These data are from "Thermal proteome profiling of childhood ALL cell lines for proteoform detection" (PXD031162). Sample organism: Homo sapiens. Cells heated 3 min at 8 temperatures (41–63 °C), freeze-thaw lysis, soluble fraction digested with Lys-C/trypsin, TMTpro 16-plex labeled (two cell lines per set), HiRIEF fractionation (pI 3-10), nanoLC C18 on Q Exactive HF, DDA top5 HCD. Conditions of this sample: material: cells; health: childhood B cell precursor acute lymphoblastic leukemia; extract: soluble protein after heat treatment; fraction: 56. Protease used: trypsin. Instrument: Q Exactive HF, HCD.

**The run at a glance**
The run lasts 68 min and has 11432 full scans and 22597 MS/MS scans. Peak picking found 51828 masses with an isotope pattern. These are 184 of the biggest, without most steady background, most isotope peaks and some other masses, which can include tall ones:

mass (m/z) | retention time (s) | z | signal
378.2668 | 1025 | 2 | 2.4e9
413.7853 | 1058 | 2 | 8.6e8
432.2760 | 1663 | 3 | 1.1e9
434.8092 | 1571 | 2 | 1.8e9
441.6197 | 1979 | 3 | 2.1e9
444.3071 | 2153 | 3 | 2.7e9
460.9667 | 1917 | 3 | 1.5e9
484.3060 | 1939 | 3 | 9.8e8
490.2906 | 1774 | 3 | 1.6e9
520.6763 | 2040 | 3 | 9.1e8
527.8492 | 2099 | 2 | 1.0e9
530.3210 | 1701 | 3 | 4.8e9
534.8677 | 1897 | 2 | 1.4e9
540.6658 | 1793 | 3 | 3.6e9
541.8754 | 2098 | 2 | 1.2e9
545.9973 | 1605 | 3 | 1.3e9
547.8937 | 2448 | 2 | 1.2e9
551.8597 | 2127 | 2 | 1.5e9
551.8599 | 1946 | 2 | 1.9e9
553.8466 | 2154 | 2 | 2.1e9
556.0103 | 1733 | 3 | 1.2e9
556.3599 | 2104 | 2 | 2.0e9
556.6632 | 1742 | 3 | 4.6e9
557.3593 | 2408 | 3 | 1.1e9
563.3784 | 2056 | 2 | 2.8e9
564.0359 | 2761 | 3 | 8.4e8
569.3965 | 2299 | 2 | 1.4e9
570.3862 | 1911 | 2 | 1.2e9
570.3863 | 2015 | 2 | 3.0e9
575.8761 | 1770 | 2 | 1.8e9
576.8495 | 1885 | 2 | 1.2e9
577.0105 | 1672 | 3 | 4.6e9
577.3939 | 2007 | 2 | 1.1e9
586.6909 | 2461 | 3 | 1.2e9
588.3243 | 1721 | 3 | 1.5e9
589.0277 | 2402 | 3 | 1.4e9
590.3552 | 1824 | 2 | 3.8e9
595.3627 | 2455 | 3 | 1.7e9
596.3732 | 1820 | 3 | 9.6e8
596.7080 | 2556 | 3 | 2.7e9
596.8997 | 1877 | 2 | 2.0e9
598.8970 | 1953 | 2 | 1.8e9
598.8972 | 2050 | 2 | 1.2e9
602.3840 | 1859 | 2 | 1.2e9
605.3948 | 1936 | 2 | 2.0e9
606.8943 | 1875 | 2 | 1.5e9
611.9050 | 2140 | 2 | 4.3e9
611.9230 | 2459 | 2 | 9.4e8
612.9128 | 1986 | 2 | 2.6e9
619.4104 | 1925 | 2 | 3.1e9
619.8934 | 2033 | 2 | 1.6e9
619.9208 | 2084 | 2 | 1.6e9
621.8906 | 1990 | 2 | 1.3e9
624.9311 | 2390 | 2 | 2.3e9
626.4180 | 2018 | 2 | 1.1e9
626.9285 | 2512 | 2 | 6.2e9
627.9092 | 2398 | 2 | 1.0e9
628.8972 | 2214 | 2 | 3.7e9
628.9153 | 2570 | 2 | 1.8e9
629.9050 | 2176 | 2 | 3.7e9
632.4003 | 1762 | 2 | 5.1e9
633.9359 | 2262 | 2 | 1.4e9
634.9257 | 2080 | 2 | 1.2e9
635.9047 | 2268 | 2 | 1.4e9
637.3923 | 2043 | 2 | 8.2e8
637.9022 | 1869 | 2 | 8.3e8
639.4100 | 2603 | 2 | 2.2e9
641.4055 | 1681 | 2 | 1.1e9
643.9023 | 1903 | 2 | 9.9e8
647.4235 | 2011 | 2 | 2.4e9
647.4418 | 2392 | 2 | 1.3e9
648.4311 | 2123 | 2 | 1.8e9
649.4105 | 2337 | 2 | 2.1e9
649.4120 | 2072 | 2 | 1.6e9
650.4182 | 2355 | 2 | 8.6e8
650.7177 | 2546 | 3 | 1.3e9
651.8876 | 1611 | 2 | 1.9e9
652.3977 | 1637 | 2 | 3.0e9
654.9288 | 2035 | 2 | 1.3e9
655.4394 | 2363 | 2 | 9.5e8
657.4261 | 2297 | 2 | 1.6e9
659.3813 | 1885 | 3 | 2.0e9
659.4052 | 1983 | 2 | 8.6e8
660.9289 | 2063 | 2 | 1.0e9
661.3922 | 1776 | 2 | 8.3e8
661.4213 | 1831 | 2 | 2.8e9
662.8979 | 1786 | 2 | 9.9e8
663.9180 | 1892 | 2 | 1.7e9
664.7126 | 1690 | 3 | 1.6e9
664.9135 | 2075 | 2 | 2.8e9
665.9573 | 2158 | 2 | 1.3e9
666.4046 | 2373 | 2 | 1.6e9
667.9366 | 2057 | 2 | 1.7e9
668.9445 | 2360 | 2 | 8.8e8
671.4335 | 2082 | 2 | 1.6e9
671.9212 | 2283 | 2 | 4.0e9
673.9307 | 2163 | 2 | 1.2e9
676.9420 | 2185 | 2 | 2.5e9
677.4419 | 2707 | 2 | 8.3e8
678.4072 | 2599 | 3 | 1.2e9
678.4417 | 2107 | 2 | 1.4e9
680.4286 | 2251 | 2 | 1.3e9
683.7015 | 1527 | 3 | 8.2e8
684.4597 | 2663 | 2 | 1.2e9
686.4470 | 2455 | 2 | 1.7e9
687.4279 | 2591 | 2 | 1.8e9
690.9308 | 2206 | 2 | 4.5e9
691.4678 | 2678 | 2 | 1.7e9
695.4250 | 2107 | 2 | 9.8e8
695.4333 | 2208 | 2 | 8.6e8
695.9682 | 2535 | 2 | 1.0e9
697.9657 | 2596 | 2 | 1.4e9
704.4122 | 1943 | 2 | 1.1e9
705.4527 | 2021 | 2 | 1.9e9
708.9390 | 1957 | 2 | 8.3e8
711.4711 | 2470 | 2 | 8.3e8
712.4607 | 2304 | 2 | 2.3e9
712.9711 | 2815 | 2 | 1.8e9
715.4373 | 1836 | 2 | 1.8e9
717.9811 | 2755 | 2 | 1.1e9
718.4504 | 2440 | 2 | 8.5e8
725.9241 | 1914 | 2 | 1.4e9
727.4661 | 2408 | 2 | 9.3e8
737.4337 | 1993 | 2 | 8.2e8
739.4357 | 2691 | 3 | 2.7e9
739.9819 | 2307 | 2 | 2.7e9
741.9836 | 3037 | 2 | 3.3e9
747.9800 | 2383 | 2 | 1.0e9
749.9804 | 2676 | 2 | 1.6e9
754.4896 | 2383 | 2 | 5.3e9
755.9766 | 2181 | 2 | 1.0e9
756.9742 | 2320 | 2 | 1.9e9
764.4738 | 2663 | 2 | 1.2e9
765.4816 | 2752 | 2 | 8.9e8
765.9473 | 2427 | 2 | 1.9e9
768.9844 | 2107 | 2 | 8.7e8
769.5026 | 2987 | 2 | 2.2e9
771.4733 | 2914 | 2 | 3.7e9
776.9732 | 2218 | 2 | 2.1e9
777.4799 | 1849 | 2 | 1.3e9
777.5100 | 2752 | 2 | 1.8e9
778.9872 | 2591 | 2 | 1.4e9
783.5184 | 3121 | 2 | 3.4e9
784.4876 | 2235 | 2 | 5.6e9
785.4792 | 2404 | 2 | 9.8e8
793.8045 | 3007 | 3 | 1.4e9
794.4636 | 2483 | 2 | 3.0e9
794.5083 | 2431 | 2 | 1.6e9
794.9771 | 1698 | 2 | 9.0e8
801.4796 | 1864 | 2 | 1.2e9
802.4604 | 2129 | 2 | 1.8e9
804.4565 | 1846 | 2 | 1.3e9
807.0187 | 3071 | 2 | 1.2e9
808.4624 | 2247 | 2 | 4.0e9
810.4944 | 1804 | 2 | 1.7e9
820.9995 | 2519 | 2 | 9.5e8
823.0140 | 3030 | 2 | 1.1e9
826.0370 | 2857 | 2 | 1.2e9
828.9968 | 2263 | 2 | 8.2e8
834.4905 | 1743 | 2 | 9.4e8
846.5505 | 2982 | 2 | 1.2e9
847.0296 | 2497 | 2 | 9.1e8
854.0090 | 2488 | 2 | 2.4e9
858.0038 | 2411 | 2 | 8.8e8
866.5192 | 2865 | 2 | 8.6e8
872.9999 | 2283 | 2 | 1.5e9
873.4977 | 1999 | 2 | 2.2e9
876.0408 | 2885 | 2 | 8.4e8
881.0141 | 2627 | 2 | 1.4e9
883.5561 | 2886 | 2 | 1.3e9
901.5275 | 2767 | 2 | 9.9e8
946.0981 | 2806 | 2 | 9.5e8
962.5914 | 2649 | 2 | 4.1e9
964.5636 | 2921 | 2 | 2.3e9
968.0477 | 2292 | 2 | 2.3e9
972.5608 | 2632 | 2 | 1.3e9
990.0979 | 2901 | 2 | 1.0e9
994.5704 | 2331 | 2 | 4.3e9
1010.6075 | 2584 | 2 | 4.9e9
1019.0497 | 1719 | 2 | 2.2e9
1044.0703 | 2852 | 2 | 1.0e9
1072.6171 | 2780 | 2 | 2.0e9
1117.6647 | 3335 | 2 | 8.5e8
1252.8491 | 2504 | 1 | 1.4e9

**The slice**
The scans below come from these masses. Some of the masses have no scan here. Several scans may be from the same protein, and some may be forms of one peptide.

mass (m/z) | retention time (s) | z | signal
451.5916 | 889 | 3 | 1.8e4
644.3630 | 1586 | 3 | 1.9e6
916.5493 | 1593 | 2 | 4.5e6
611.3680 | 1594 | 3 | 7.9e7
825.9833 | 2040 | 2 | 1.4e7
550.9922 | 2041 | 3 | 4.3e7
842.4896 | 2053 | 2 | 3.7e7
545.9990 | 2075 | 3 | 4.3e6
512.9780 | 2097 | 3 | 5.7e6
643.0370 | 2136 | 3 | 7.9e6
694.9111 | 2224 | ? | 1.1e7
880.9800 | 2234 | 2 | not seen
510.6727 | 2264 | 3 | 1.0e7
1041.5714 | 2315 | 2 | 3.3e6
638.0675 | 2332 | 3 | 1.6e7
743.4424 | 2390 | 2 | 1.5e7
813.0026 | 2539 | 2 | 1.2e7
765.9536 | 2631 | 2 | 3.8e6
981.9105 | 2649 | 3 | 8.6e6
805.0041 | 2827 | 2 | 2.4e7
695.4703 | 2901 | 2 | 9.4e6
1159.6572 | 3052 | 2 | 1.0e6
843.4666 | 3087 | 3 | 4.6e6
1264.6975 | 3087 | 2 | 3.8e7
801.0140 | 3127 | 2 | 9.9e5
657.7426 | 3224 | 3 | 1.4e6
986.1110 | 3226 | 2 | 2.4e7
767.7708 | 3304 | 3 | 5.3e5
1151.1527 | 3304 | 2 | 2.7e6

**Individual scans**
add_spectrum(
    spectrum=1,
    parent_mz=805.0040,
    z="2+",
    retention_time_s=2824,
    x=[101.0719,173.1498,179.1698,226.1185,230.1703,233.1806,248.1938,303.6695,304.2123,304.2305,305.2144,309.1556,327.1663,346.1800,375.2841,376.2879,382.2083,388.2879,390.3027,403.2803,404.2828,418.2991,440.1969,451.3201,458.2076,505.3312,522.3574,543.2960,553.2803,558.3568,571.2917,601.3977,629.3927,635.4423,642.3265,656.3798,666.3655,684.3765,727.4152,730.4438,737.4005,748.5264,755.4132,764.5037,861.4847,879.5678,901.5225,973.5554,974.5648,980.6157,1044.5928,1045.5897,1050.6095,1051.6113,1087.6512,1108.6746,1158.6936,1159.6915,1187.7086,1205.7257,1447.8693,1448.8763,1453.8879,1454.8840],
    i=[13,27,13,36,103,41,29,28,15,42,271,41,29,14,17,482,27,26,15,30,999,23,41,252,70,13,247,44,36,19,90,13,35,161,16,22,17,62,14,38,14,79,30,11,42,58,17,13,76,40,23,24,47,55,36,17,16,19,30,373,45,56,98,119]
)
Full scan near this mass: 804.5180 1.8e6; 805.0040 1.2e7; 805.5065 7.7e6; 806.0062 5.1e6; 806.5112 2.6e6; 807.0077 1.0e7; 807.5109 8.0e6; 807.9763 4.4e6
Fragment assignments: 451.3201: y1 +K[TMTpro]; 522.3574: y2 +A; 635.4423: y3 +L; 748.5264: y4 +L; 879.5678: y5 +M; 980.6157: y6 +T; 1108.6746: y8 +GA; 1205.7257: y9 +P; 404.2828: b1 +[TMTpro]-V; 558.3568: b3 +PG; 629.3927: b4 +A; 730.4438: b5 +T; 861.4847: b6 +M; 974.5648: b7 +L; 1087.6512: b8 +L; 1158.6936: b9 +A; 505.3312: y2-NH3; 1187.7086: y9-H2O; 376.2879: a1; 601.3977: a4; 226.1185: internal PGA; 327.1663: internal PGAT; 346.1800: internal TML; 458.2076: internal PGATM; 571.2917: internal PGATML; 305.2144: cleaved tag; 1159.6915: b9 isotope
Candidates:
1. [TMTpro]-VPGATMLLAK[TMTpro], 99%

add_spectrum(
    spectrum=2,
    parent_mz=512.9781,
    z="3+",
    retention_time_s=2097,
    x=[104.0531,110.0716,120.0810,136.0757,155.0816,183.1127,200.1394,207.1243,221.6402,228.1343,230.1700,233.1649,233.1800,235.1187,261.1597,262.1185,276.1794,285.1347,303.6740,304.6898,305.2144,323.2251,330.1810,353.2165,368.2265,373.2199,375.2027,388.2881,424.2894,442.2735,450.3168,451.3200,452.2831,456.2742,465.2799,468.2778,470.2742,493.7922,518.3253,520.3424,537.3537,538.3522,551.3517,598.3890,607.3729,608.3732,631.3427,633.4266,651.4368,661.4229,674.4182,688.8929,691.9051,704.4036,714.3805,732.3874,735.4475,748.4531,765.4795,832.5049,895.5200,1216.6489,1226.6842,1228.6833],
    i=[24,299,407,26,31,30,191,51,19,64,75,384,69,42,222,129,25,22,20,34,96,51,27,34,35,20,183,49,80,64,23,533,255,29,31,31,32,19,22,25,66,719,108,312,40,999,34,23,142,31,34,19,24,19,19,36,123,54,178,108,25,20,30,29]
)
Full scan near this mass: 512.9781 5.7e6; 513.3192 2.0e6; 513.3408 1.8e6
Fragment assignments: 451.3200: y1 +K[TMTpro]; 598.3890: y2 +F; 735.4475: y3 +H; 368.2265: y3++; 832.5049: y4 +P; 465.2799: y5++ +P; 493.7922: y6++ +G; 452.2831: b1 +[TMTpro]-F; 551.3517: b2 +V; 608.3732: b3 +G; 470.2742: b6++ +PPH; 424.2894: a1; 155.0816: internal GP; 207.1243: internal PH-CO; 235.1187: internal PH; 285.1347: internal HF; 110.0716: H immonium; 120.0810: F immonium; 305.2144: cleaved tag
Candidates:
1. [TMTpro]-FVGPPHFK[TMTpro], 99%

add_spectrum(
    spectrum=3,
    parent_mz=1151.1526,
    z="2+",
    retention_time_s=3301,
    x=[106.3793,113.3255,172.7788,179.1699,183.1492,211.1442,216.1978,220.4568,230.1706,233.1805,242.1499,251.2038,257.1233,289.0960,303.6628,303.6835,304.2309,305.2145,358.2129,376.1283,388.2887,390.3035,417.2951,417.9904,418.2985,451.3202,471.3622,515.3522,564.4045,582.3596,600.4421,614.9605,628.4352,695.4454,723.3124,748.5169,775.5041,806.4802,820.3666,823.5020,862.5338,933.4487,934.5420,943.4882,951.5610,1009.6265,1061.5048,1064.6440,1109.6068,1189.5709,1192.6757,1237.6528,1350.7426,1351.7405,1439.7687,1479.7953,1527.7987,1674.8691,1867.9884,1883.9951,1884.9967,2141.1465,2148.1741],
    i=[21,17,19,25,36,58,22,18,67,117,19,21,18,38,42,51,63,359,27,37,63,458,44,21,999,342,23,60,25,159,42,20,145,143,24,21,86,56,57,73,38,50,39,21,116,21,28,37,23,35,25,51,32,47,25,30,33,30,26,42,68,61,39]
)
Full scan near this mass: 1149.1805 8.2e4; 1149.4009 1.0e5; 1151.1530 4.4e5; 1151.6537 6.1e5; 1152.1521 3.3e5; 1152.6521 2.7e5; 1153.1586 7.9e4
Fragment assignments: 451.3202: y1 +K[TMTpro]; 582.3596: y2 +M; 695.4454: y3 +L; 823.5020: y4 +Q; 951.5610: y5 +Q; 1064.6440: y6 +I; 1439.7687: y9 +SC[Carbamidomethyl]Q; 1883.9951: y13; 418.2985: b1 +[TMTpro]-L; 515.3522: b2 +P; 628.4352: b3 +L; 775.5041: b4 +F; 862.5338: b5 +S; 1109.6068: b7 +SC[Carbamidomethyl]; 1237.6528: b8 +Q; 1350.7426: b9 +I; 806.4802: y4-NH3; 934.5420: y5-NH3; 390.3035: a1; 600.4421: a3; 183.1492: internal PL-CO; 211.1442: internal PL; 242.1499: internal QI; 257.1233: internal QQ; 289.0960: internal C[Carbamidomethyl]Q; 358.2129: internal PLF; 376.1283: internal SC[Carbamidomethyl]Q; 305.2145: cleaved tag; 1351.7405: b9 isotope; 1884.9967: y13 isotope
Candidates:
1. [TMTpro]-LPLFSSC[Carbamidomethyl]QIQQLMK[TMTpro], 99%

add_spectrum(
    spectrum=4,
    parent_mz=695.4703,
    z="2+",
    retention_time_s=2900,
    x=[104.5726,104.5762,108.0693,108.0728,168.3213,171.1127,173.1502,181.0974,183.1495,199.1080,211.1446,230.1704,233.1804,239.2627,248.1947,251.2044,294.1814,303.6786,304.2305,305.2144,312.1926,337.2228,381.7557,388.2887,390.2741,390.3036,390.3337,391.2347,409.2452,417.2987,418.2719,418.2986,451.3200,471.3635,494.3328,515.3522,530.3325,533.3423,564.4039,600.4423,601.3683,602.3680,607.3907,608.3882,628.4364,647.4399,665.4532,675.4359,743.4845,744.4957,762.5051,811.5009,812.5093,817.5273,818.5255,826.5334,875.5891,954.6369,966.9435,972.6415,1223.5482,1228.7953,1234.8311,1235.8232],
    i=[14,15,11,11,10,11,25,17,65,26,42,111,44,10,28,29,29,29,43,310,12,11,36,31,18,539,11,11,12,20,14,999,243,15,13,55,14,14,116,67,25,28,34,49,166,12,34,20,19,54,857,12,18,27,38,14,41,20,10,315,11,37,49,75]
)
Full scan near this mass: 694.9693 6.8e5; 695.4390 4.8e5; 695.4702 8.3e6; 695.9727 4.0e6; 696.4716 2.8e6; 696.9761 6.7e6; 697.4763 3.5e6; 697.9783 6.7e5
Fragment assignments: 451.3200: y1 +K[TMTpro]; 564.4039: y2 +L; 665.4532: y3 +T; 762.5051: y4 +P; 381.7557: y4++; 875.5891: y5 +I; 972.6415: y6 +P; 418.2986: b1 +[TMTpro]-I; 515.3522: b2 +P; 628.4364: b3 +I; 826.5334: b5 +PT; 647.4399: y3-H2O; 744.4957: y4-H2O; 954.6369: y6-H2O; 390.3036: a1; 600.4423: a3; 171.1127: internal PT-CO; 181.0974: internal PT-H2O; 183.1495: internal PI-CO; 199.1080: internal PT; 211.1446: internal PI; 294.1814: internal IPT-H2O; 312.1926: internal IPT; 409.2452: internal PIPT; 305.2144: cleaved tag
Candidates:
1. [TMTpro]-IPIPTLK[TMTpro], 55%
2. [TMTpro]-LPLPTIK[TMTpro], 35%
3. [TMTpro]-IPLPTIK[TMTpro], 5%
Mass alone cannot separate the I and L versions.

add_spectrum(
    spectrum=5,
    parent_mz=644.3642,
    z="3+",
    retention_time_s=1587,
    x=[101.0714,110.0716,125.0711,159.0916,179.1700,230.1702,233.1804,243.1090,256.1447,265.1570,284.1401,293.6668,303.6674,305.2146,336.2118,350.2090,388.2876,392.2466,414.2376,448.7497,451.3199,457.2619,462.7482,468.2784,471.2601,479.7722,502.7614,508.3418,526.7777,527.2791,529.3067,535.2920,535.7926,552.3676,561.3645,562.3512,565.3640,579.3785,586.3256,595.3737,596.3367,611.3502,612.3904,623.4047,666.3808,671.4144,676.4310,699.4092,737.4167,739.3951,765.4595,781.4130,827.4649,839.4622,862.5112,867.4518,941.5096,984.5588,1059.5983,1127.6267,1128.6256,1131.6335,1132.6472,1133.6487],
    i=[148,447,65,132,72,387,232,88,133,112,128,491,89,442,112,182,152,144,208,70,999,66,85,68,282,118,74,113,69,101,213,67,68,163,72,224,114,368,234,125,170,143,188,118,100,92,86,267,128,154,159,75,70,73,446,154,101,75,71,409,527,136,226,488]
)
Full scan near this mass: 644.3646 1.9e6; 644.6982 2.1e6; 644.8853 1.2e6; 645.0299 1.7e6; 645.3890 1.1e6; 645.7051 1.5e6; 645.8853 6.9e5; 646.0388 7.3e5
Fragment assignments: 451.3199: y1 +K[TMTpro]; 579.3785: y2 +Q; 765.4595: y3 +W; 862.5112: y4 +P; 392.2466: b1 +[TMTpro]-S; 529.3067: b2 +H; 265.1570: b2++; 586.3256: b3 +G; 293.6668: b3++; 699.4092: b4 +L; 350.2090: b4++; 827.4649: b5 +Q; 414.2376: b5++; 941.5096: b6 +N; 471.2601: b6++; 535.2920: b7++ +Q; 561.3645: y2-H2O; 562.3512: y2-NH3; 462.7482: b6-NH3++; 526.7777: b7-NH3++; 671.4144: a4; 243.1090: internal QN; 256.1447: internal PW-CO; 284.1401: internal PW; 101.0714: Q immonium; 110.0716: H immonium; 159.0916: W immonium; 305.2146: cleaved tag; 535.7926: b7++ isotope
Candidates:
1. [TMTpro]-SHGLQNQPWQK[TMTpro], 99%

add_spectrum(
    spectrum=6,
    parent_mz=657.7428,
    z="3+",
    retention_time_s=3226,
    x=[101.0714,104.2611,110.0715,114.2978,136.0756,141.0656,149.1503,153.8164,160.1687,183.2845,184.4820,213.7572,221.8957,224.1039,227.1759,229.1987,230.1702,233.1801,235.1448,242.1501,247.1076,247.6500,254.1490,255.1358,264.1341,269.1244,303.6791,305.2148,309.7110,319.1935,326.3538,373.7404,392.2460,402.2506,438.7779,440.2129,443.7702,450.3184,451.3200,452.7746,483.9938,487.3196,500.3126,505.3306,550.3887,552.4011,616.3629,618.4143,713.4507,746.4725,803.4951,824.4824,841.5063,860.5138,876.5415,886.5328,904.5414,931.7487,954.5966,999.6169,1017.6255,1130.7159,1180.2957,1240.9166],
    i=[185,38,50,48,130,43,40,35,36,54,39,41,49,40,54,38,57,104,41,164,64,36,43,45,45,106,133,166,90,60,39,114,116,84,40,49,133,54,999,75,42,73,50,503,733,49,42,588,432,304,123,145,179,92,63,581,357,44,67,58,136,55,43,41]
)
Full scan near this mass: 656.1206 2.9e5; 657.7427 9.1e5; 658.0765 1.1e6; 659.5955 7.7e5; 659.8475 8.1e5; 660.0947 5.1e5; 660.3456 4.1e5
Fragment assignments: 451.3200: y1 +K[TMTpro]; 550.3887: y2 +V; 713.4507: y3 +Y; 841.5063: y4 +Q; 954.5966: y5 +L; 392.2460: b1 +[TMTpro]-S; 505.3306: b2 +L; 618.4143: b3 +L; 746.4725: b4 +Q; 803.4951: b5 +G; 904.5414: b6 +T; 1017.6255: b7 +I; 1130.7159: b8 +L; 824.4824: y4-NH3; 487.3196: b2-H2O; 886.5328: b6-H2O; 999.6169: b7-H2O; 876.5415: a6; 227.1759: internal LL; 242.1501: internal LQ; 101.0714: Q immonium; 136.0756: Y immonium; 305.2148: cleaved tag
Candidates:
1. [TMTpro]-SLLQGTILQYVK[TMTpro], 99%

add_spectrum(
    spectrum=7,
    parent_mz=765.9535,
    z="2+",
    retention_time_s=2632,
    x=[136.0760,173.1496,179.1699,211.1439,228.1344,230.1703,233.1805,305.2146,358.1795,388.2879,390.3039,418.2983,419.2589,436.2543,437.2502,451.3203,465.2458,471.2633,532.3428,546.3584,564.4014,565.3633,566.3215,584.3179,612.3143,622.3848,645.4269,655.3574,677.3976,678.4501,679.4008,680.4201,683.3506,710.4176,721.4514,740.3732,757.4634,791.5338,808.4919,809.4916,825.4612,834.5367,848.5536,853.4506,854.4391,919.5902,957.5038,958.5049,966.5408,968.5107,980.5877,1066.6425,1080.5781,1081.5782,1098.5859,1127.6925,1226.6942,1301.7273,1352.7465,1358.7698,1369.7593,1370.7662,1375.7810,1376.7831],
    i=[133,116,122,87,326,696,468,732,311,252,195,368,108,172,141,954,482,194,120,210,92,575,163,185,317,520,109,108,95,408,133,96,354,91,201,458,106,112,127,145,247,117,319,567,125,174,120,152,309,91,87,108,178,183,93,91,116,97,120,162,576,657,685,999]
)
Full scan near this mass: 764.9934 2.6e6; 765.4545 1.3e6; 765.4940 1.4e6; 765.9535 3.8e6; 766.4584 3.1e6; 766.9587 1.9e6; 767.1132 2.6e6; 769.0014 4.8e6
Fragment assignments: 451.3203: y1 +K[TMTpro]; 565.3633: y2 +N; 678.4501: y3 +L; 791.5338: y4 +L; 848.5536: y5 +G; 919.5902: y6 +A; 465.2458: b1 +[TMTpro]-C[Carbamidomethyl]; 612.3143: b2 +F; 683.3506: b3 +A; 740.3732: b4 +G; 853.4506: b5 +L; 966.5408: b6 +L; 1080.5781: b7 +N; 437.2502: a1; 584.3179: a2; 655.3574: a3; 825.4612: a5; 305.2146: cleaved tag; 1081.5782: b7 isotope
Candidates:
1. [TMTpro]-C[Carbamidomethyl]FAGLLNK[TMTpro], 99%

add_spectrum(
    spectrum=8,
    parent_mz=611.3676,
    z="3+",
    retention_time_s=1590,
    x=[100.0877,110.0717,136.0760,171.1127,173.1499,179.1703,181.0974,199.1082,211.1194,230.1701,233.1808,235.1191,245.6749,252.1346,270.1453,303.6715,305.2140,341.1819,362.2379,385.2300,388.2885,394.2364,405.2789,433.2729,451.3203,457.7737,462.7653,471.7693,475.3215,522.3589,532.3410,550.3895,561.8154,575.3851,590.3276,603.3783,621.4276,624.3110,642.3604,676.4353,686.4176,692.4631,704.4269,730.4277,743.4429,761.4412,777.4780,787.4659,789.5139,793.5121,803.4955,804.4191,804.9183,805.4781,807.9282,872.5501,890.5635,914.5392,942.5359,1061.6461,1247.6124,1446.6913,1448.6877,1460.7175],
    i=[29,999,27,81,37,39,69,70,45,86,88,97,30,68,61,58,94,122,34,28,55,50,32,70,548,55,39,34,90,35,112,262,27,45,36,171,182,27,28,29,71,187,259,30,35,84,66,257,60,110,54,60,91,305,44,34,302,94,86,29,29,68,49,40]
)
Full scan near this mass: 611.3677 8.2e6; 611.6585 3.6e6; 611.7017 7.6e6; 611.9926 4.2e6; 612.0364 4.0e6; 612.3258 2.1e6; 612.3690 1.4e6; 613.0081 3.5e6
Fragment assignments: 451.3203: y1 +K[TMTpro]; 550.3895: y2 +V; 621.4276: y3 +A; 692.4631: y4 +A; 793.5121: y5 +T; 890.5635: y6 +P; 362.2379: b1 +[TMTpro]-G; 475.3215: b2 +L; 532.3410: b3 +G; 603.3783: b4 +A; 704.4269: b5 +T; 805.4781: b6 +T; 942.5359: b7 +H; 471.7693: b7++; 872.5501: y6-H2O; 686.4176: b5-H2O; 787.4659: b6-H2O; 462.7653: b7-H2O++; 561.8154: b9-H2O++; 575.3851: a4; 676.4353: a5; 777.4780: a6; 914.5392: a7; 171.1127: internal LG; 181.0974: internal PT-H2O; 199.1082: internal PT; 235.1191: internal HP; 252.1346: internal PTA-H2O; 270.1453: internal PTA; 341.1819: internal PTAA; 110.0717: H immonium; 305.2140: cleaved tag
Candidates:
1. [TMTpro]-GLGATTHPTAAVK[TMTpro], 99%

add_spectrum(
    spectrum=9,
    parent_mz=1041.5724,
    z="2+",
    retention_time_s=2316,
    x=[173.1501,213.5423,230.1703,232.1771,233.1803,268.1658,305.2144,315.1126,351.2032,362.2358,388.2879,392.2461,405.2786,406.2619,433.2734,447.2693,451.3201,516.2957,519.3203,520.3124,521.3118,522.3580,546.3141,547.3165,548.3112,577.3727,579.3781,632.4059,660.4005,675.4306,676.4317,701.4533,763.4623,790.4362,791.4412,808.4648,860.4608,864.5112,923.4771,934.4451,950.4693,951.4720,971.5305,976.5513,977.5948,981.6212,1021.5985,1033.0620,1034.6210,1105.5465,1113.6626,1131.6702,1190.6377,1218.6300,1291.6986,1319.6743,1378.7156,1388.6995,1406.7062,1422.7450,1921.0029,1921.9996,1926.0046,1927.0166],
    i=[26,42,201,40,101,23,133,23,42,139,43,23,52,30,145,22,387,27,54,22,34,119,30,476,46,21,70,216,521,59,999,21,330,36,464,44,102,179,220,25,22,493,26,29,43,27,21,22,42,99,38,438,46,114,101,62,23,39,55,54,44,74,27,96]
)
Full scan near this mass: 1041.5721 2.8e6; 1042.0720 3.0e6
Fragment assignments: 451.3201: y1 +K[TMTpro]; 522.3580: y2 +A; 579.3781: y3 +G; 676.4317: y4 +P; 763.4623: y5 +S; 864.5112: y6 +T; 977.5948: y7 +L; 1034.6210: y8 +G; 1131.6702: y9 +P; 1291.6986: y10 +C[Carbamidomethyl]; 1422.7450: y11 +M; 362.2358: b1 +[TMTpro]-G; 433.2734: b2 +A; 547.3165: b3 +N; 660.4005: b4 +I; 791.4412: b5 +M; 951.4720: b6 +C[Carbamidomethyl]; 1105.5465: b8 +PG; 1218.6300: b9 +L; 1319.6743: b10 +T; 1406.7062: b11 +S; 1113.6626: y9-H2O; 934.4451: b6-NH3; 1388.6995: b11-H2O; 405.2786: a2; 519.3203: a3; 632.4059: a4; 923.4771: a6; 1190.6377: a9; 1378.7156: a11; 1033.0620: prec-NH3++; 268.1658: internal PGL; 315.1126: internal C[Carbamidomethyl]PG; 305.2144: cleaved tag
Candidates:
1. [TMTpro]-GANIMC[Carbamidomethyl]PGLTSPGAK[TMTpro], 99%

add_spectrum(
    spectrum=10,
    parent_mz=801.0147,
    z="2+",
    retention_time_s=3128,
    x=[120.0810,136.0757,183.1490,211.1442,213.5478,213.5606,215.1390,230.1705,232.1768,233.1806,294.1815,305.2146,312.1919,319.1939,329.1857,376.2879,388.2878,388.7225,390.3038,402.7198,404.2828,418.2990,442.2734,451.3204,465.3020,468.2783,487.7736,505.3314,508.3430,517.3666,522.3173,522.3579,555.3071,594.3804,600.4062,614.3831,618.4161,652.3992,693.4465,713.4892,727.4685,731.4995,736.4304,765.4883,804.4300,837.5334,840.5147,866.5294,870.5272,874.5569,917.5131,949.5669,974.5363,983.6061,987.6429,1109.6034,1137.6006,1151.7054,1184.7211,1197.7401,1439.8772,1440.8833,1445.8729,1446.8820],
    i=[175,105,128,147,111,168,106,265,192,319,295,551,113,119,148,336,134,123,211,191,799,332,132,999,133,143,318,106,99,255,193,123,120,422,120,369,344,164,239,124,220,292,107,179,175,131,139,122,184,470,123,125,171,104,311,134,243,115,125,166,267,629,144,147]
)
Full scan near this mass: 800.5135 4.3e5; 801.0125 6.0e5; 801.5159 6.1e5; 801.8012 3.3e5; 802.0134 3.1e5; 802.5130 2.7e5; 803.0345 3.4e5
Fragment assignments: 451.3204: y1 +K[TMTpro]; 614.3831: y2 +Y; 727.4685: y3 +L; 870.5272: y4 +E[Methyl]; 983.6061: y5 +L; 1197.7401: y7 +LT; 404.2828: b1 +[TMTpro]-V; 517.3666: b2 +L; 618.4161: b3 +T; 731.4995: b4 +L; 874.5569: b5 +E[Methyl]; 987.6429: b6 +L; 600.4062: b3-H2O; 713.4892: b4-H2O; 376.2879: a1; 136.0757: Y immonium; 305.2146: cleaved tag
Candidates:
1. [TMTpro]-VLTLE[Methyl]LYK[TMTpro], 90%

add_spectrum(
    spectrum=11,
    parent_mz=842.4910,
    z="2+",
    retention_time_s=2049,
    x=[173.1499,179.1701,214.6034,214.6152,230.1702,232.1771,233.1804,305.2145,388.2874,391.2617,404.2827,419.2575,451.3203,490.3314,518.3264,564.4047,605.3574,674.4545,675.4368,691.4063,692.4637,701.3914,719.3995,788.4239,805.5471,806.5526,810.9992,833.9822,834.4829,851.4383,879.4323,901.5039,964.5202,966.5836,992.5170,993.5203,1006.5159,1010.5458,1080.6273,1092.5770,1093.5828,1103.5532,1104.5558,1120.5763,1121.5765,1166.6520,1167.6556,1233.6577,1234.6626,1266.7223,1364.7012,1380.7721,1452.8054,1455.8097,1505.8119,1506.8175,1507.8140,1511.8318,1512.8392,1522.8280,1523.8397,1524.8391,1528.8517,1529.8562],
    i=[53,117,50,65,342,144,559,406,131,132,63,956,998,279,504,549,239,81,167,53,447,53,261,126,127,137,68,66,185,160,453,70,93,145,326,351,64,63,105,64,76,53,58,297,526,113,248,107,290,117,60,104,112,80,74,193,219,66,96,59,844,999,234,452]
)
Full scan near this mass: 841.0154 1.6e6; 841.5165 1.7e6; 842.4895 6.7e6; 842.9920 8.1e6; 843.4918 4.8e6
Fragment assignments: 451.3203: y1 +K[TMTpro]; 564.4047: y2 +L; 692.4637: y3 +Q; 805.5471: y4 +I; 1166.6520: y7 +SNC[Carbamidomethyl]; 419.2575: b1 +[TMTpro]-N; 518.3264: b2 +V; 605.3574: b3 +S; 719.3995: b4 +N; 879.4323: b5 +C[Carbamidomethyl]; 992.5170: b6 +I; 1120.5763: b7 +Q; 1233.6577: b8 +L; 674.4545: y3-H2O; 675.4368: y3-NH3; 701.3914: b4-H2O; 1103.5532: b7-NH3; 391.2617: a1; 490.3314: a2; 691.4063: a4; 851.4383: a5; 964.5202: a6; 1092.5770: a7; 833.9822: prec-NH3++; 305.2145: cleaved tag; 993.5203: b6 isotope; 1093.5828: a7 isotope; 1104.5558: b7-NH3 isotope
Candidates:
1. [TMTpro]-NVSNC[Carbamidomethyl]IQLK[TMTpro], 99%

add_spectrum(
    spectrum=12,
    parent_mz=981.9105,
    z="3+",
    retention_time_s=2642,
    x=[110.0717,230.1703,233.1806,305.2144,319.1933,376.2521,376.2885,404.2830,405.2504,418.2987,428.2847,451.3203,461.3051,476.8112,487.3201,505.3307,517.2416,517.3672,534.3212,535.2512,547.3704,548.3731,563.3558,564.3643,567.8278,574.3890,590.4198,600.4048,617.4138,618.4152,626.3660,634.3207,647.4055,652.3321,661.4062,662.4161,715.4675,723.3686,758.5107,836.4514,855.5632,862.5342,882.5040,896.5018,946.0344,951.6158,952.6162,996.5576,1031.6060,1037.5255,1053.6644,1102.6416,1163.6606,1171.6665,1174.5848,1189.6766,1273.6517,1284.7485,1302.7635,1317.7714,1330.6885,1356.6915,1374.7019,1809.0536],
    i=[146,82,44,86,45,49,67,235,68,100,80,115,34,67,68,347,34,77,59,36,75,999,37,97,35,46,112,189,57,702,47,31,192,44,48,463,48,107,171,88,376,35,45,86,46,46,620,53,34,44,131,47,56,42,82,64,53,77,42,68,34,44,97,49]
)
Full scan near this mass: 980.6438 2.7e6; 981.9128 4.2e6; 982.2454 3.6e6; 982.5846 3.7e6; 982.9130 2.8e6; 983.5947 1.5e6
Fragment assignments: 451.3203: y1 +K[TMTpro]; 548.3731: y2 +P; 758.5107: y4 +PI; 855.5632: y5 +P; 428.2847: y5++; 952.6162: y6 +P; 476.8112: y6++; 1053.6644: y7 +T; 1163.6606: y20++; 404.2830: b1 +[TMTpro]-V; 505.3307: b2 +T; 618.4152: b3 +I; 715.4675: b4 +P; 896.5018: b15++; 946.0344: b16++ +V; 996.5576: b17++ +T; 487.3201: b2-H2O; 600.4048: b3-H2O; 1189.6766: b21-H2O++; 376.2885: a1; 590.4198: a3; 405.2504: internal IPPP; 110.0717: H immonium; 305.2144: cleaved tag
Candidates:
1. [TMTpro]-VTIPPPSSSVAISNHVTPPPIPK[TMTpro], 99%

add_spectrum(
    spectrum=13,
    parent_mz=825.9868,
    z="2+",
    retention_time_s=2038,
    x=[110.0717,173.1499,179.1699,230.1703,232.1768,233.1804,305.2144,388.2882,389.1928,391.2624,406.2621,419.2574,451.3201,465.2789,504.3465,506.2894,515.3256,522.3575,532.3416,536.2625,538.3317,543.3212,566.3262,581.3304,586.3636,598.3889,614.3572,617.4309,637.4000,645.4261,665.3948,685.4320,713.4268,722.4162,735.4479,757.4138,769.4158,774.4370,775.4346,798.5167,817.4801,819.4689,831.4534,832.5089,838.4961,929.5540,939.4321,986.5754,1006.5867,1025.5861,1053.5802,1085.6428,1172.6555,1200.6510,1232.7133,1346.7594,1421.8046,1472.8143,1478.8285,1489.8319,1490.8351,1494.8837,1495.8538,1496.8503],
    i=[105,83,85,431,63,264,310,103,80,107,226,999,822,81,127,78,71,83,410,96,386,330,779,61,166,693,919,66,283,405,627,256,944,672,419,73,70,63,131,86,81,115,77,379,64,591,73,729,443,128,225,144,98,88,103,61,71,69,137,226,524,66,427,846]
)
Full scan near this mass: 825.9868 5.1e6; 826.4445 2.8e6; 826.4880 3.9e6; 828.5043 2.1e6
Relative to scan 2, this peptide measures about 114.05 Da heavier. The peaks in common include scan 2's y1, y2, y3 and y5++. Shifted by that mass: that scan's b1 to 566.3262 (b2 here), b2 to 665.3948 (b3 here), b3 to 722.4162 (b4 here).
Fragment assignments: 451.3201: y1 +K[TMTpro]; 598.3889: y2 +F; 735.4479: y3 +H; 929.5540: y5 +PP; 465.2789: y5++; 986.5754: y6 +G; 1085.6428: y7 +V; 543.3212: y7++; 1232.7133: y8 +F; 419.2574: b1 +[TMTpro]-N; 566.3262: b2 +F; 665.3948: b3 +V; 722.4162: b4 +G; 819.4689: b5 +P; 1053.5802: b7 +PH; 1200.6510: b8 +F; 391.2624: a1; 538.3317: a2; 637.4000: a3; 1025.5861: a7; 1172.6555: a8; 389.1928: internal GPPH; 110.0717: H immonium; 305.2144: cleaved tag
Candidates:
1. [TMTpro]-NFVGPPHFK[TMTpro], 99%

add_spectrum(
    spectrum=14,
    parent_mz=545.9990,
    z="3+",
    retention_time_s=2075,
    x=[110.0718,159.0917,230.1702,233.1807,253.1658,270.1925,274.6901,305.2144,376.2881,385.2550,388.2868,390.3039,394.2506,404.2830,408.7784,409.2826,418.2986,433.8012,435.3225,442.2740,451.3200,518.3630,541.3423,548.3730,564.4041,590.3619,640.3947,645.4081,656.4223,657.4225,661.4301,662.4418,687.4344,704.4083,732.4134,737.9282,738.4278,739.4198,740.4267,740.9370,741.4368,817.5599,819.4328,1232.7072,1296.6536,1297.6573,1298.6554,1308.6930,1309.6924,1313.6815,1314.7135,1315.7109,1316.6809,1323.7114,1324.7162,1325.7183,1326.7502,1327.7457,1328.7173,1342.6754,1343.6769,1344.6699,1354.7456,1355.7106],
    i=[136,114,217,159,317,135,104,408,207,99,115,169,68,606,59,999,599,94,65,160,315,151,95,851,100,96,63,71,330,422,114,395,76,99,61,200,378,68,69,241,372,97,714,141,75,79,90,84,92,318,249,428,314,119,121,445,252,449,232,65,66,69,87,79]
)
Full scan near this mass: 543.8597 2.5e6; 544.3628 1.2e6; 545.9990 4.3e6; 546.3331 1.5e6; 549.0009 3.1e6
Fragment assignments: 451.3200: y1 +K[TMTpro]; 548.3730: y2 +P; 274.6901: y2++; 817.5599: y4 +LR; 409.2826: y4++; 1232.7072: y7 +WND; 404.2830: b1 +[TMTpro]-V; 590.3619: b2 +W; 704.4083: b3 +N; 819.4328: b4 +D; 376.2881: a1; 159.0917: W immonium; 305.2144: cleaved tag
Candidates:
1. [TMTpro]-VWNDLRPK[TMTpro], 98%

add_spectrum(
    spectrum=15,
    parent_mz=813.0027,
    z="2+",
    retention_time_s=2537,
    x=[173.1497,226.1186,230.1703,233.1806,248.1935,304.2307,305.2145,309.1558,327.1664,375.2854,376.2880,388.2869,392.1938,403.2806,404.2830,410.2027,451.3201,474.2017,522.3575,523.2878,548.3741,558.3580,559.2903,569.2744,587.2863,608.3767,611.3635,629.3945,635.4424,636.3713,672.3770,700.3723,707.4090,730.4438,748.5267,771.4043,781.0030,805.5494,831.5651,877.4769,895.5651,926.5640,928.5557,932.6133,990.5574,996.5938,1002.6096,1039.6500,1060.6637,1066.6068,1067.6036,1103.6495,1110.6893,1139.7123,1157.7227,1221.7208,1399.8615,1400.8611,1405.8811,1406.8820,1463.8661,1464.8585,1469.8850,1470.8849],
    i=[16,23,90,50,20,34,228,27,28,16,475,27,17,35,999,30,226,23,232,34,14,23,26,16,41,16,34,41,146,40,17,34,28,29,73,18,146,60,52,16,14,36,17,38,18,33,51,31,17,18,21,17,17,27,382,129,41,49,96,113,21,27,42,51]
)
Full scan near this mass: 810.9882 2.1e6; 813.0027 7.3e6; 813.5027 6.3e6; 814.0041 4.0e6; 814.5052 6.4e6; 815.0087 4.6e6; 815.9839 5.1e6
Relative to scan 1, the neutral mass is about 16.00 Da heavier. Shared peaks include scan 1's b1, b3, b4, b5, y1, y2, y3 and y4. Shifted by that mass: scan 1's b6 to 877.4769, b7 to 990.5574, b8 to 1103.6495, y5 to 895.5651, y9 to 1221.7208.
Fragment assignments: 451.3201: y1 +K[TMTpro]; 522.3575: y2 +A; 635.4424: y3 +L; 748.5267: y4 +L; 895.5651: y5 +M[Oxidation]; 1221.7208: y9; 611.3635: y9++; 404.2830: b1 +[TMTpro]-V; 558.3580: b3 +PG; 629.3945: b4 +A; 730.4438: b5 +T; 877.4769: b6 +M[Oxidation]; 990.5574: b7 +L; 1103.6495: b8 +L; 831.5651: y5-CH4SO; 932.6133: y6-CH4SO; 1060.6637: y8-CH4SO; 1157.7227: y9-CH4SO; 926.5640: b7-CH4SO; 1039.6500: b8-CH4SO; 1110.6893: b9-CH4SO; 376.2880: a1; 781.0030: prec-CH4SO++; 226.1186: internal PGA; 327.1664: internal PGAT; 474.2017: internal PGATM[Oxidation]; 587.2863: internal PGATM[Oxidation]L; 305.2145: cleaved tag
Candidates:
1. [TMTpro]-VPGATM[Oxidation]LLAK[TMTpro], 99%

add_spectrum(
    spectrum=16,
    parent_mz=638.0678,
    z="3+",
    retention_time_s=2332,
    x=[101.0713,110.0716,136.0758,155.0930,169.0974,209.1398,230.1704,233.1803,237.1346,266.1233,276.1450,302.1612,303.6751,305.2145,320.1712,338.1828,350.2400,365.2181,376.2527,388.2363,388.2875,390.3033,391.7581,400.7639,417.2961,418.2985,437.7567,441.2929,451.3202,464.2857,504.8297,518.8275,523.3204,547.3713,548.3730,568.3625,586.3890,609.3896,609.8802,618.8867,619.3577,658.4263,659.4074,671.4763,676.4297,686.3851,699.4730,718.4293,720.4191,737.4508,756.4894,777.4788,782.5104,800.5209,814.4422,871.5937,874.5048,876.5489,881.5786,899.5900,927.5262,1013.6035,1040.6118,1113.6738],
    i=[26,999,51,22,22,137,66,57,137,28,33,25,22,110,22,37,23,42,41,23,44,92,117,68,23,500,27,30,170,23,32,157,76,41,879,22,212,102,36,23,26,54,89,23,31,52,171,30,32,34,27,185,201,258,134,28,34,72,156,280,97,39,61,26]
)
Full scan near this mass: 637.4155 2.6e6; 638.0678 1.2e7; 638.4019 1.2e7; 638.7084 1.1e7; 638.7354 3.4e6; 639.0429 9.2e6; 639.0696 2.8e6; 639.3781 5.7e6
Fragment assignments: 451.3202: y1 +K[TMTpro]; 548.3730: y2 +P; 676.4297: y3 +Q; 777.4788: y4 +T; 876.5489: y5 +V; 1013.6035: y6 +H; 418.2985: b1 +[TMTpro]-L; 586.3890: b3 +PA; 699.4730: b4 +L; 800.5209: b5 +T; 899.5900: b6 +V; 518.8275: b7++ +H; 568.3625: b8++ +V; 618.8867: b9++ +T; 659.4074: y3-NH3; 782.5104: b5-H2O; 881.5786: b6-H2O; 609.8802: b9-H2O++; 390.3033: a1; 671.4763: a4; 871.5937: a6; 169.0974: internal PA; 209.1398: internal VH-CO; 237.1346: internal VH; 320.1712: internal TVH-H2O; 338.1828: internal TVH; 619.3577: internal PALTVH; 101.0713: Q immonium; 110.0716: H immonium; 305.2145: cleaved tag
Candidates:
1. [TMTpro]-LPALTVHVTQPK[TMTpro], 99%

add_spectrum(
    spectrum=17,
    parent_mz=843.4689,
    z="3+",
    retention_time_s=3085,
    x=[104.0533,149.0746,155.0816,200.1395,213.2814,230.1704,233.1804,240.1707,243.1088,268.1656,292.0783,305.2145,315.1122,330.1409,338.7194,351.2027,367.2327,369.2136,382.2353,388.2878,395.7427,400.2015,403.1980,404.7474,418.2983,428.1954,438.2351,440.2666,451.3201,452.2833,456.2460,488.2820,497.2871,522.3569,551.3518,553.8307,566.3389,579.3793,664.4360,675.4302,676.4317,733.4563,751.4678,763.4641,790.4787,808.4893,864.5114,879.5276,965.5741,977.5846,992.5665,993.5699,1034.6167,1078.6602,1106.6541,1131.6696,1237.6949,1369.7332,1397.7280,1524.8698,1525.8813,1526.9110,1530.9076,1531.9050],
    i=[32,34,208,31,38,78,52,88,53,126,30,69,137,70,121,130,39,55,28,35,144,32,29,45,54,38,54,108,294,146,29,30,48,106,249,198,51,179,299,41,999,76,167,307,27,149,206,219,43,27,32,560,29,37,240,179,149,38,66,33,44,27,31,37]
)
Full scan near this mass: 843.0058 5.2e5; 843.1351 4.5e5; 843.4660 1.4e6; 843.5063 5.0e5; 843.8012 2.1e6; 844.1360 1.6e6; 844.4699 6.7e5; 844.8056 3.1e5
Against scan 9, this peptide measures about 446.25 Da heavier. The peaks in common include scan 9's y1, y2, y3, y4, y5, y6, y8 and y9. Shifted by that mass: that scan's b1 to 808.4893 (b5 here), b2 to 879.5276 (b6 here), b3 to 993.5699 (b7 here), b4 to 1106.6541 (b8 here), b5 to 1237.6949 (b9 here).
Fragment assignments: 451.3201: y1 +K[TMTpro]; 522.3569: y2 +A; 579.3793: y3 +G; 676.4317: y4 +P; 338.7194: y4++; 763.4641: y5 +S; 382.2353: y5++; 864.5114: y6 +T; 1034.6167: y8 +GL; 1131.6696: y9 +P; 566.3389: y9++; 452.2833: b1 +[TMTpro]-F; 551.3518: b2 +V; 664.4360: b3 +L; 751.4678: b4 +S; 808.4893: b5 +G; 879.5276: b6 +A; 993.5699: b7 +N; 1106.6541: b8 +I; 1237.6949: b9 +M; 1397.7280: b10 +C[Carbamidomethyl]; 733.4563: b4-H2O; 790.4787: b5-H2O; 965.5741: a7; 1078.6602: a8; 1369.7332: a10; 155.0816: internal PG; 243.1088: internal GAN; 268.1656: internal PGL; 292.0783: internal MC[Carbamidomethyl]; 315.1122: internal C[Carbamidomethyl]PG; 330.1409: internal SGAN; 369.2136: internal PGLT; 428.1954: internal C[Carbamidomethyl]PGL; 456.2460: internal PGLTS; 104.0533: M immonium; 305.2145: cleaved tag
Candidates:
1. [TMTpro]-FVLSGANIMC[Carbamidomethyl]PGLTSPGAK[TMTpro], 99%

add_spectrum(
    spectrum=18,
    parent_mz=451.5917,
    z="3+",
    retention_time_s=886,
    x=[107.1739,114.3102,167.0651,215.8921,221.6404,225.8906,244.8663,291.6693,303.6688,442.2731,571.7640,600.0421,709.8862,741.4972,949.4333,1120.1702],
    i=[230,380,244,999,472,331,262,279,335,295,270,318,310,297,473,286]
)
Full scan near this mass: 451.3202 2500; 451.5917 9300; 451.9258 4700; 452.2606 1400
Fragment assignments: no assignments
Candidates: not identified

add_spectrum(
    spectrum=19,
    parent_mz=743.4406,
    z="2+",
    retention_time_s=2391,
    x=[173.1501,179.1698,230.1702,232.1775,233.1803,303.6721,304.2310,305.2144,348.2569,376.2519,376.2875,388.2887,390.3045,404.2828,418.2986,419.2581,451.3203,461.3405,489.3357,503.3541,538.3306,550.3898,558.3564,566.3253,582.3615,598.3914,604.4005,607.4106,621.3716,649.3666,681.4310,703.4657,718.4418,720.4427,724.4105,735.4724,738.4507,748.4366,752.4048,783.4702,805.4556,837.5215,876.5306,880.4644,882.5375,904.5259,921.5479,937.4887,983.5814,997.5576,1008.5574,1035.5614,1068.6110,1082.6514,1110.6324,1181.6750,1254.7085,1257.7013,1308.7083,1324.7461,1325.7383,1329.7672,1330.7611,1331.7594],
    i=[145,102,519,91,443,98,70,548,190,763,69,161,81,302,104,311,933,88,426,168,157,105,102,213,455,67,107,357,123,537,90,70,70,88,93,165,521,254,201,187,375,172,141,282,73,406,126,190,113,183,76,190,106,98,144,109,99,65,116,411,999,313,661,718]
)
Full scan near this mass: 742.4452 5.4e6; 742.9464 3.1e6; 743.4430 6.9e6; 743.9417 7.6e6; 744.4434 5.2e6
Fragment assignments: 451.3203: y1 +K[TMTpro]; 582.3615: y2 +M; 681.4310: y3 +V; 738.4507: y4 +G; 837.5215: y5 +V; 997.5576: y6 +C[Carbamidomethyl]; 1110.6324: y7 +L; 376.2519: b1 +[TMTpro]-A; 489.3357: b2 +L; 649.3666: b3 +C[Carbamidomethyl]; 748.4366: b4 +V; 805.4556: b5 +G; 904.5259: b6 +V; 1035.5614: b7 +M; 720.4427: y4-H2O; 348.2569: a1; 461.3405: a2; 621.3716: a3; 876.5306: a6; 305.2144: cleaved tag
Candidates:
1. [TMTpro]-ALC[Carbamidomethyl]VGVMK[TMTpro], 99%

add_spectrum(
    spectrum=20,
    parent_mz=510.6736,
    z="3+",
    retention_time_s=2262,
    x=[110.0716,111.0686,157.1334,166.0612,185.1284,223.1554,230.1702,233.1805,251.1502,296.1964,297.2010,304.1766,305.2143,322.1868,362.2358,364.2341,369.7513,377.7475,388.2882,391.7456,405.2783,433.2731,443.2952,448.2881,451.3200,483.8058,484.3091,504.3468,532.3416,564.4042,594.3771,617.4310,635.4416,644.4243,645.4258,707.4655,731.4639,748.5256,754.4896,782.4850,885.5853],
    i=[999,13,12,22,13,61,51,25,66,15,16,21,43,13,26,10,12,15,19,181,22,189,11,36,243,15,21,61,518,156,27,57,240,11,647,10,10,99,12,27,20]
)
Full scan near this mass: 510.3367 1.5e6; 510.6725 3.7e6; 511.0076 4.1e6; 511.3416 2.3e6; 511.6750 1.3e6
Fragment assignments: 451.3200: y1 +K[TMTpro]; 635.4416: y3 +LA; 748.5256: y4 +L; 885.5853: y5 +H; 443.2952: y5++; 532.3416: b2 +[TMTpro]-VQ; 645.4258: b3 +L; 782.4850: b4 +H; 391.7456: b4++; 448.2881: b5++ +L; 504.3468: a2; 617.4310: a3; 754.4896: a4; 157.1334: internal LA-CO; 185.1284: internal LA; 223.1554: internal LH-CO; 251.1502: internal LH; 364.2341: internal LHL; 110.0716: H immonium; 305.2143: cleaved tag
Candidates:
1. [TMTpro]-VQLHLLAK[TMTpro], 90%
2. [TMTpro]-VQLHLALK[TMTpro], 5%
These differ by one swap of neighbours.

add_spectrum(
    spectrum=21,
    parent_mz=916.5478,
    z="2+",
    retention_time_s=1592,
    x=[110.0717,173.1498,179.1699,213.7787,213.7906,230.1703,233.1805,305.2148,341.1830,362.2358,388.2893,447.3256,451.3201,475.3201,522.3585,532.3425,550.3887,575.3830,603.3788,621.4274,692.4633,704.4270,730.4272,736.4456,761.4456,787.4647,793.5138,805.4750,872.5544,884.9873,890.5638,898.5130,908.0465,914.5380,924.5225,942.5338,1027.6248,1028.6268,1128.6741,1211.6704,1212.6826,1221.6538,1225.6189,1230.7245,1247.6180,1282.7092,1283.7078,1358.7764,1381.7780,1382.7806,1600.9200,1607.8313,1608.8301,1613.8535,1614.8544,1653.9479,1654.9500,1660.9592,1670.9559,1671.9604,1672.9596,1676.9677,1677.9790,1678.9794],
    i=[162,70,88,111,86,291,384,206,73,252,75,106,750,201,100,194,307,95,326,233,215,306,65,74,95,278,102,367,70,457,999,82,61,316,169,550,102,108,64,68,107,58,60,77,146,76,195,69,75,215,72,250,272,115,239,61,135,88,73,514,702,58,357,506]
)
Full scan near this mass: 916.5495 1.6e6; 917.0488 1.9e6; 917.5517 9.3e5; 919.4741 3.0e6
The same neutral mass as scan 8, at another charge and at about the same time. The peaks in common include scan 8's b6, b7, y1, y2, y3, y4, y5 and y6.
Fragment assignments: 451.3201: y1 +K[TMTpro]; 550.3887: y2 +V; 621.4274: y3 +A; 692.4633: y4 +A; 793.5138: y5 +T; 890.5638: y6 +P; 1027.6248: y7 +H; 1128.6741: y8 +T; 362.2358: b1 +[TMTpro]-G; 475.3201: b2 +L; 532.3425: b3 +G; 603.3788: b4 +A; 704.4270: b5 +T; 805.4750: b6 +T; 942.5338: b7 +H; 1211.6704: b10 +PTA; 1282.7092: b11 +A; 1381.7780: b12 +V; 872.5544: y6-H2O; 1212.6826: y9-NH3; 787.4647: b6-H2O; 924.5225: b7-H2O; 447.3256: a2; 575.3830: a4; 914.5380: a7; 341.1830: internal PTAA; 110.0717: H immonium; 305.2148: cleaved tag; 1028.6268: y7 isotope
Candidates:
1. [TMTpro]-GLGATTHPTAAVK[TMTpro], 99%

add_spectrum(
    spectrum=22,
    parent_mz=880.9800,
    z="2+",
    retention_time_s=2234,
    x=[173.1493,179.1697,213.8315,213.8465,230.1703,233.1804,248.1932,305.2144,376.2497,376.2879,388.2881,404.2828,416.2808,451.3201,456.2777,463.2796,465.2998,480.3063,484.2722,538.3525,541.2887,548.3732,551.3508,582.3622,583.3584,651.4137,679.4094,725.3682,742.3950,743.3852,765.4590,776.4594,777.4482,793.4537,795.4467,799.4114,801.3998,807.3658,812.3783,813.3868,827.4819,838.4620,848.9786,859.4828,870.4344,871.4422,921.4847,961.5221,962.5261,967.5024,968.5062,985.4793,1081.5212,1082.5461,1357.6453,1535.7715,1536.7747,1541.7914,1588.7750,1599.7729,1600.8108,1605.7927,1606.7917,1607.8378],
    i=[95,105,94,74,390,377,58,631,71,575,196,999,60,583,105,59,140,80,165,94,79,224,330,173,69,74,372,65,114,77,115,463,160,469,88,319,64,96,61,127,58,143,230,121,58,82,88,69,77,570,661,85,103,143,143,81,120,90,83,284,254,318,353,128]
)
Fragment assignments: 451.3201: y1 +K[TMTpro]; 582.3622: y2 +M; 742.3950: y3 +C[Carbamidomethyl]; 799.4114: y4 +G; 967.5024: y6 +PA; 404.2828: b1 +[TMTpro]-V; 551.3508: b2 +F; 679.4094: b3 +Q; 793.4537: b4 +N; 725.3682: y3-NH3; 376.2879: a1; 651.4137: a3; 765.4590: a4; 305.2144: cleaved tag; 968.5062: y6 isotope
Candidates:
1. [TMTpro]-VFQNPAGC[Carbamidomethyl]MK[TMTpro] at M+1, 98%

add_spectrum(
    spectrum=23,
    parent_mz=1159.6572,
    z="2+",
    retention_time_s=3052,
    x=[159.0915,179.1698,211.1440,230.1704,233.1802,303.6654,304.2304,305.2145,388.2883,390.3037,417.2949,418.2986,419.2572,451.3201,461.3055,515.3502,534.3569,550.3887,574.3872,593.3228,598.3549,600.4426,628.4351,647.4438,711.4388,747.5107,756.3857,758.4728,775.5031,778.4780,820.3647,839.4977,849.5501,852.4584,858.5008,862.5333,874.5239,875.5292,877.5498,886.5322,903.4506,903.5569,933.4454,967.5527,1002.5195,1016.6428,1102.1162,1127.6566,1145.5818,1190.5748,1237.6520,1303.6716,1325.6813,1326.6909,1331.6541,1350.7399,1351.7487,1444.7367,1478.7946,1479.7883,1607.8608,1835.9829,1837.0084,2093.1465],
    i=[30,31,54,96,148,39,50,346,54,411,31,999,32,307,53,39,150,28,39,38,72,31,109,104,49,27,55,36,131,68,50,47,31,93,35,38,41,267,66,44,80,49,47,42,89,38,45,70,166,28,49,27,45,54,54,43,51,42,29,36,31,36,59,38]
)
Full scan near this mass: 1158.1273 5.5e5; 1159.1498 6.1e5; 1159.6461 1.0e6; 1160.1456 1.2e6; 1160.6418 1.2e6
Fragment assignments: 451.3201: y1 +K[TMTpro]; 598.3549: y2 +M[Oxidation]; 711.4388: y3 +L; 839.4977: y4 +Q; 967.5527: y5 +Q; 418.2986: b1 +[TMTpro]-L; 515.3502: b2 +P; 628.4351: b3 +L; 775.5031: b4 +F; 862.5333: b5 +S; 1237.6520: b8 +SC[Carbamidomethyl]Q; 1350.7399: b9 +I; 1478.7946: b10 +Q; 534.3569: y2-CH4SO; 647.4438: y3-CH4SO; 903.5569: y5-CH4SO; 1016.6428: y6-CH4SO; 390.3037: a1; 600.4426: a3; 747.5107: a4; 211.1440: internal PL; 305.2145: cleaved tag; 1351.7487: b9 isotope; 1479.7883: b10 isotope
Candidates:
1. [TMTpro]-LPLFSSC[Carbamidomethyl]QIQQLM[Oxidation]K[TMTpro] at M+1, 90%

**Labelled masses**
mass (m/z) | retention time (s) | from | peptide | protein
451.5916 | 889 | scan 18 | unknown | -
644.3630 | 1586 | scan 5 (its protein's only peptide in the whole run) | [TMTpro]-SHGLQNQPWQK[TMTpro] | NFX1 (rests on one peptide)
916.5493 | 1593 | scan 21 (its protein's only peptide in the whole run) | [TMTpro]-GLGATTHPTAAVK[TMTpro] | HK2 (rests on one peptide)
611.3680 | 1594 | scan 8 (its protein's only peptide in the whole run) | [TMTpro]-GLGATTHPTAAVK[TMTpro] | HK2 (rests on one peptide)
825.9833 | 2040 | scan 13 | [TMTpro]-NFVGPPHFK[TMTpro] | CYFIP2
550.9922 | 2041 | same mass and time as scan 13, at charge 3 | [TMTpro]-NFVGPPHFK[TMTpro] | CYFIP2
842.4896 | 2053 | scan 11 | [TMTpro]-NVSNC[Carbamidomethyl]IQLK[TMTpro] | MCTS1
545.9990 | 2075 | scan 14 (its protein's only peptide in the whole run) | [TMTpro]-VWNDLRPK[TMTpro] | SNX8 (rests on one peptide)
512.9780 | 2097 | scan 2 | [TMTpro]-FVGPPHFK[TMTpro] | CYFIP2
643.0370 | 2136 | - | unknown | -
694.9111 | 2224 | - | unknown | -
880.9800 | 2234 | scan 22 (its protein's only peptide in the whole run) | [TMTpro]-VFQNPAGC[Carbamidomethyl]MK[TMTpro] at M+1 | GGA2 (rests on one peptide)
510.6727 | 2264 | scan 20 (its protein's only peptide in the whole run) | [TMTpro]-VQLHLLAK[TMTpro] | CCDC73 (rests on one peptide)
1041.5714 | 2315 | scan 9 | [TMTpro]-GANIMC[Carbamidomethyl]PGLTSPGAK[TMTpro] | MCTS1 (or a close relative)
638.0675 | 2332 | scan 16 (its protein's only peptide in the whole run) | [TMTpro]-LPALTVHVTQPK[TMTpro] | PSAP (rests on one peptide)
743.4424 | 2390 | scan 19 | [TMTpro]-ALC[Carbamidomethyl]VGVMK[TMTpro] | MCTS1 (or a close relative)
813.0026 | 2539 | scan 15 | [TMTpro]-VPGATM[Oxidation]LLAK[TMTpro] | ALDH6A1
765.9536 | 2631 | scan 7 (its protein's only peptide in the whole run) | [TMTpro]-C[Carbamidomethyl]FAGLLNK[TMTpro] | MMS19 (rests on one peptide)
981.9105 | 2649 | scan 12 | [TMTpro]-VTIPPPSSSVAISNHVTPPPIPK[TMTpro] | NECAP1
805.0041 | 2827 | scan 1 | [TMTpro]-VPGATMLLAK[TMTpro] | ALDH6A1
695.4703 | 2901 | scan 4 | [TMTpro]-IPIPTLK[TMTpro] (I or L uncertain) | TMOD3 (or a close relative)
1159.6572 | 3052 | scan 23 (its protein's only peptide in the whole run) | [TMTpro]-LPLFSSC[Carbamidomethyl]QIQQLM[Oxidation]K[TMTpro] at M+1 | DCAF1 (rests on one peptide)
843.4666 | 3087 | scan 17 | [TMTpro]-FVLSGANIMC[Carbamidomethyl]PGLTSPGAK[TMTpro] | MCTS1 (or a close relative)
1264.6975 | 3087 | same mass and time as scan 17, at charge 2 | [TMTpro]-FVLSGANIMC[Carbamidomethyl]PGLTSPGAK[TMTpro] | MCTS1 (or a close relative)
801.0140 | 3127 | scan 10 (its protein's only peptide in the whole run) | [TMTpro]-VLTLE[Methyl]LYK[TMTpro] | CKM (rests on one peptide)
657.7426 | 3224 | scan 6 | [TMTpro]-SLLQGTILQYVK[TMTpro] | CYFIP2 (or a close relative)
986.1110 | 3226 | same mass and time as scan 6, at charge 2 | [TMTpro]-SLLQGTILQYVK[TMTpro] | CYFIP2 (or a close relative)
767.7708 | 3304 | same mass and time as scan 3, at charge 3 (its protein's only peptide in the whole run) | [TMTpro]-LPLFSSC[Carbamidomethyl]QIQQLMK[TMTpro] | DCAF1 (rests on one peptide)
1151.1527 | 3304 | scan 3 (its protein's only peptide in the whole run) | [TMTpro]-LPLFSSC[Carbamidomethyl]QIQQLMK[TMTpro] | DCAF1 (rests on one peptide)

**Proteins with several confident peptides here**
- Scans 2, 6 and 13: 3 peptides of Cytoplasmic FMR1-interacting protein 2 (CYFIP2, Q96F07). These scans cover residues 931-939 and 963-974 of its 1278 residues. 1 of the peptides could also come from a close relative.
- Scans 9, 11, 17 and 19: 4 peptides of Malignant T-cell-amplified sequence 1 (MCTS1, Q9ULC4). These scans cover residues 10-18, 104-122 and 142-149 of its 181 residues. 3 of the peptides could also come from a close relative.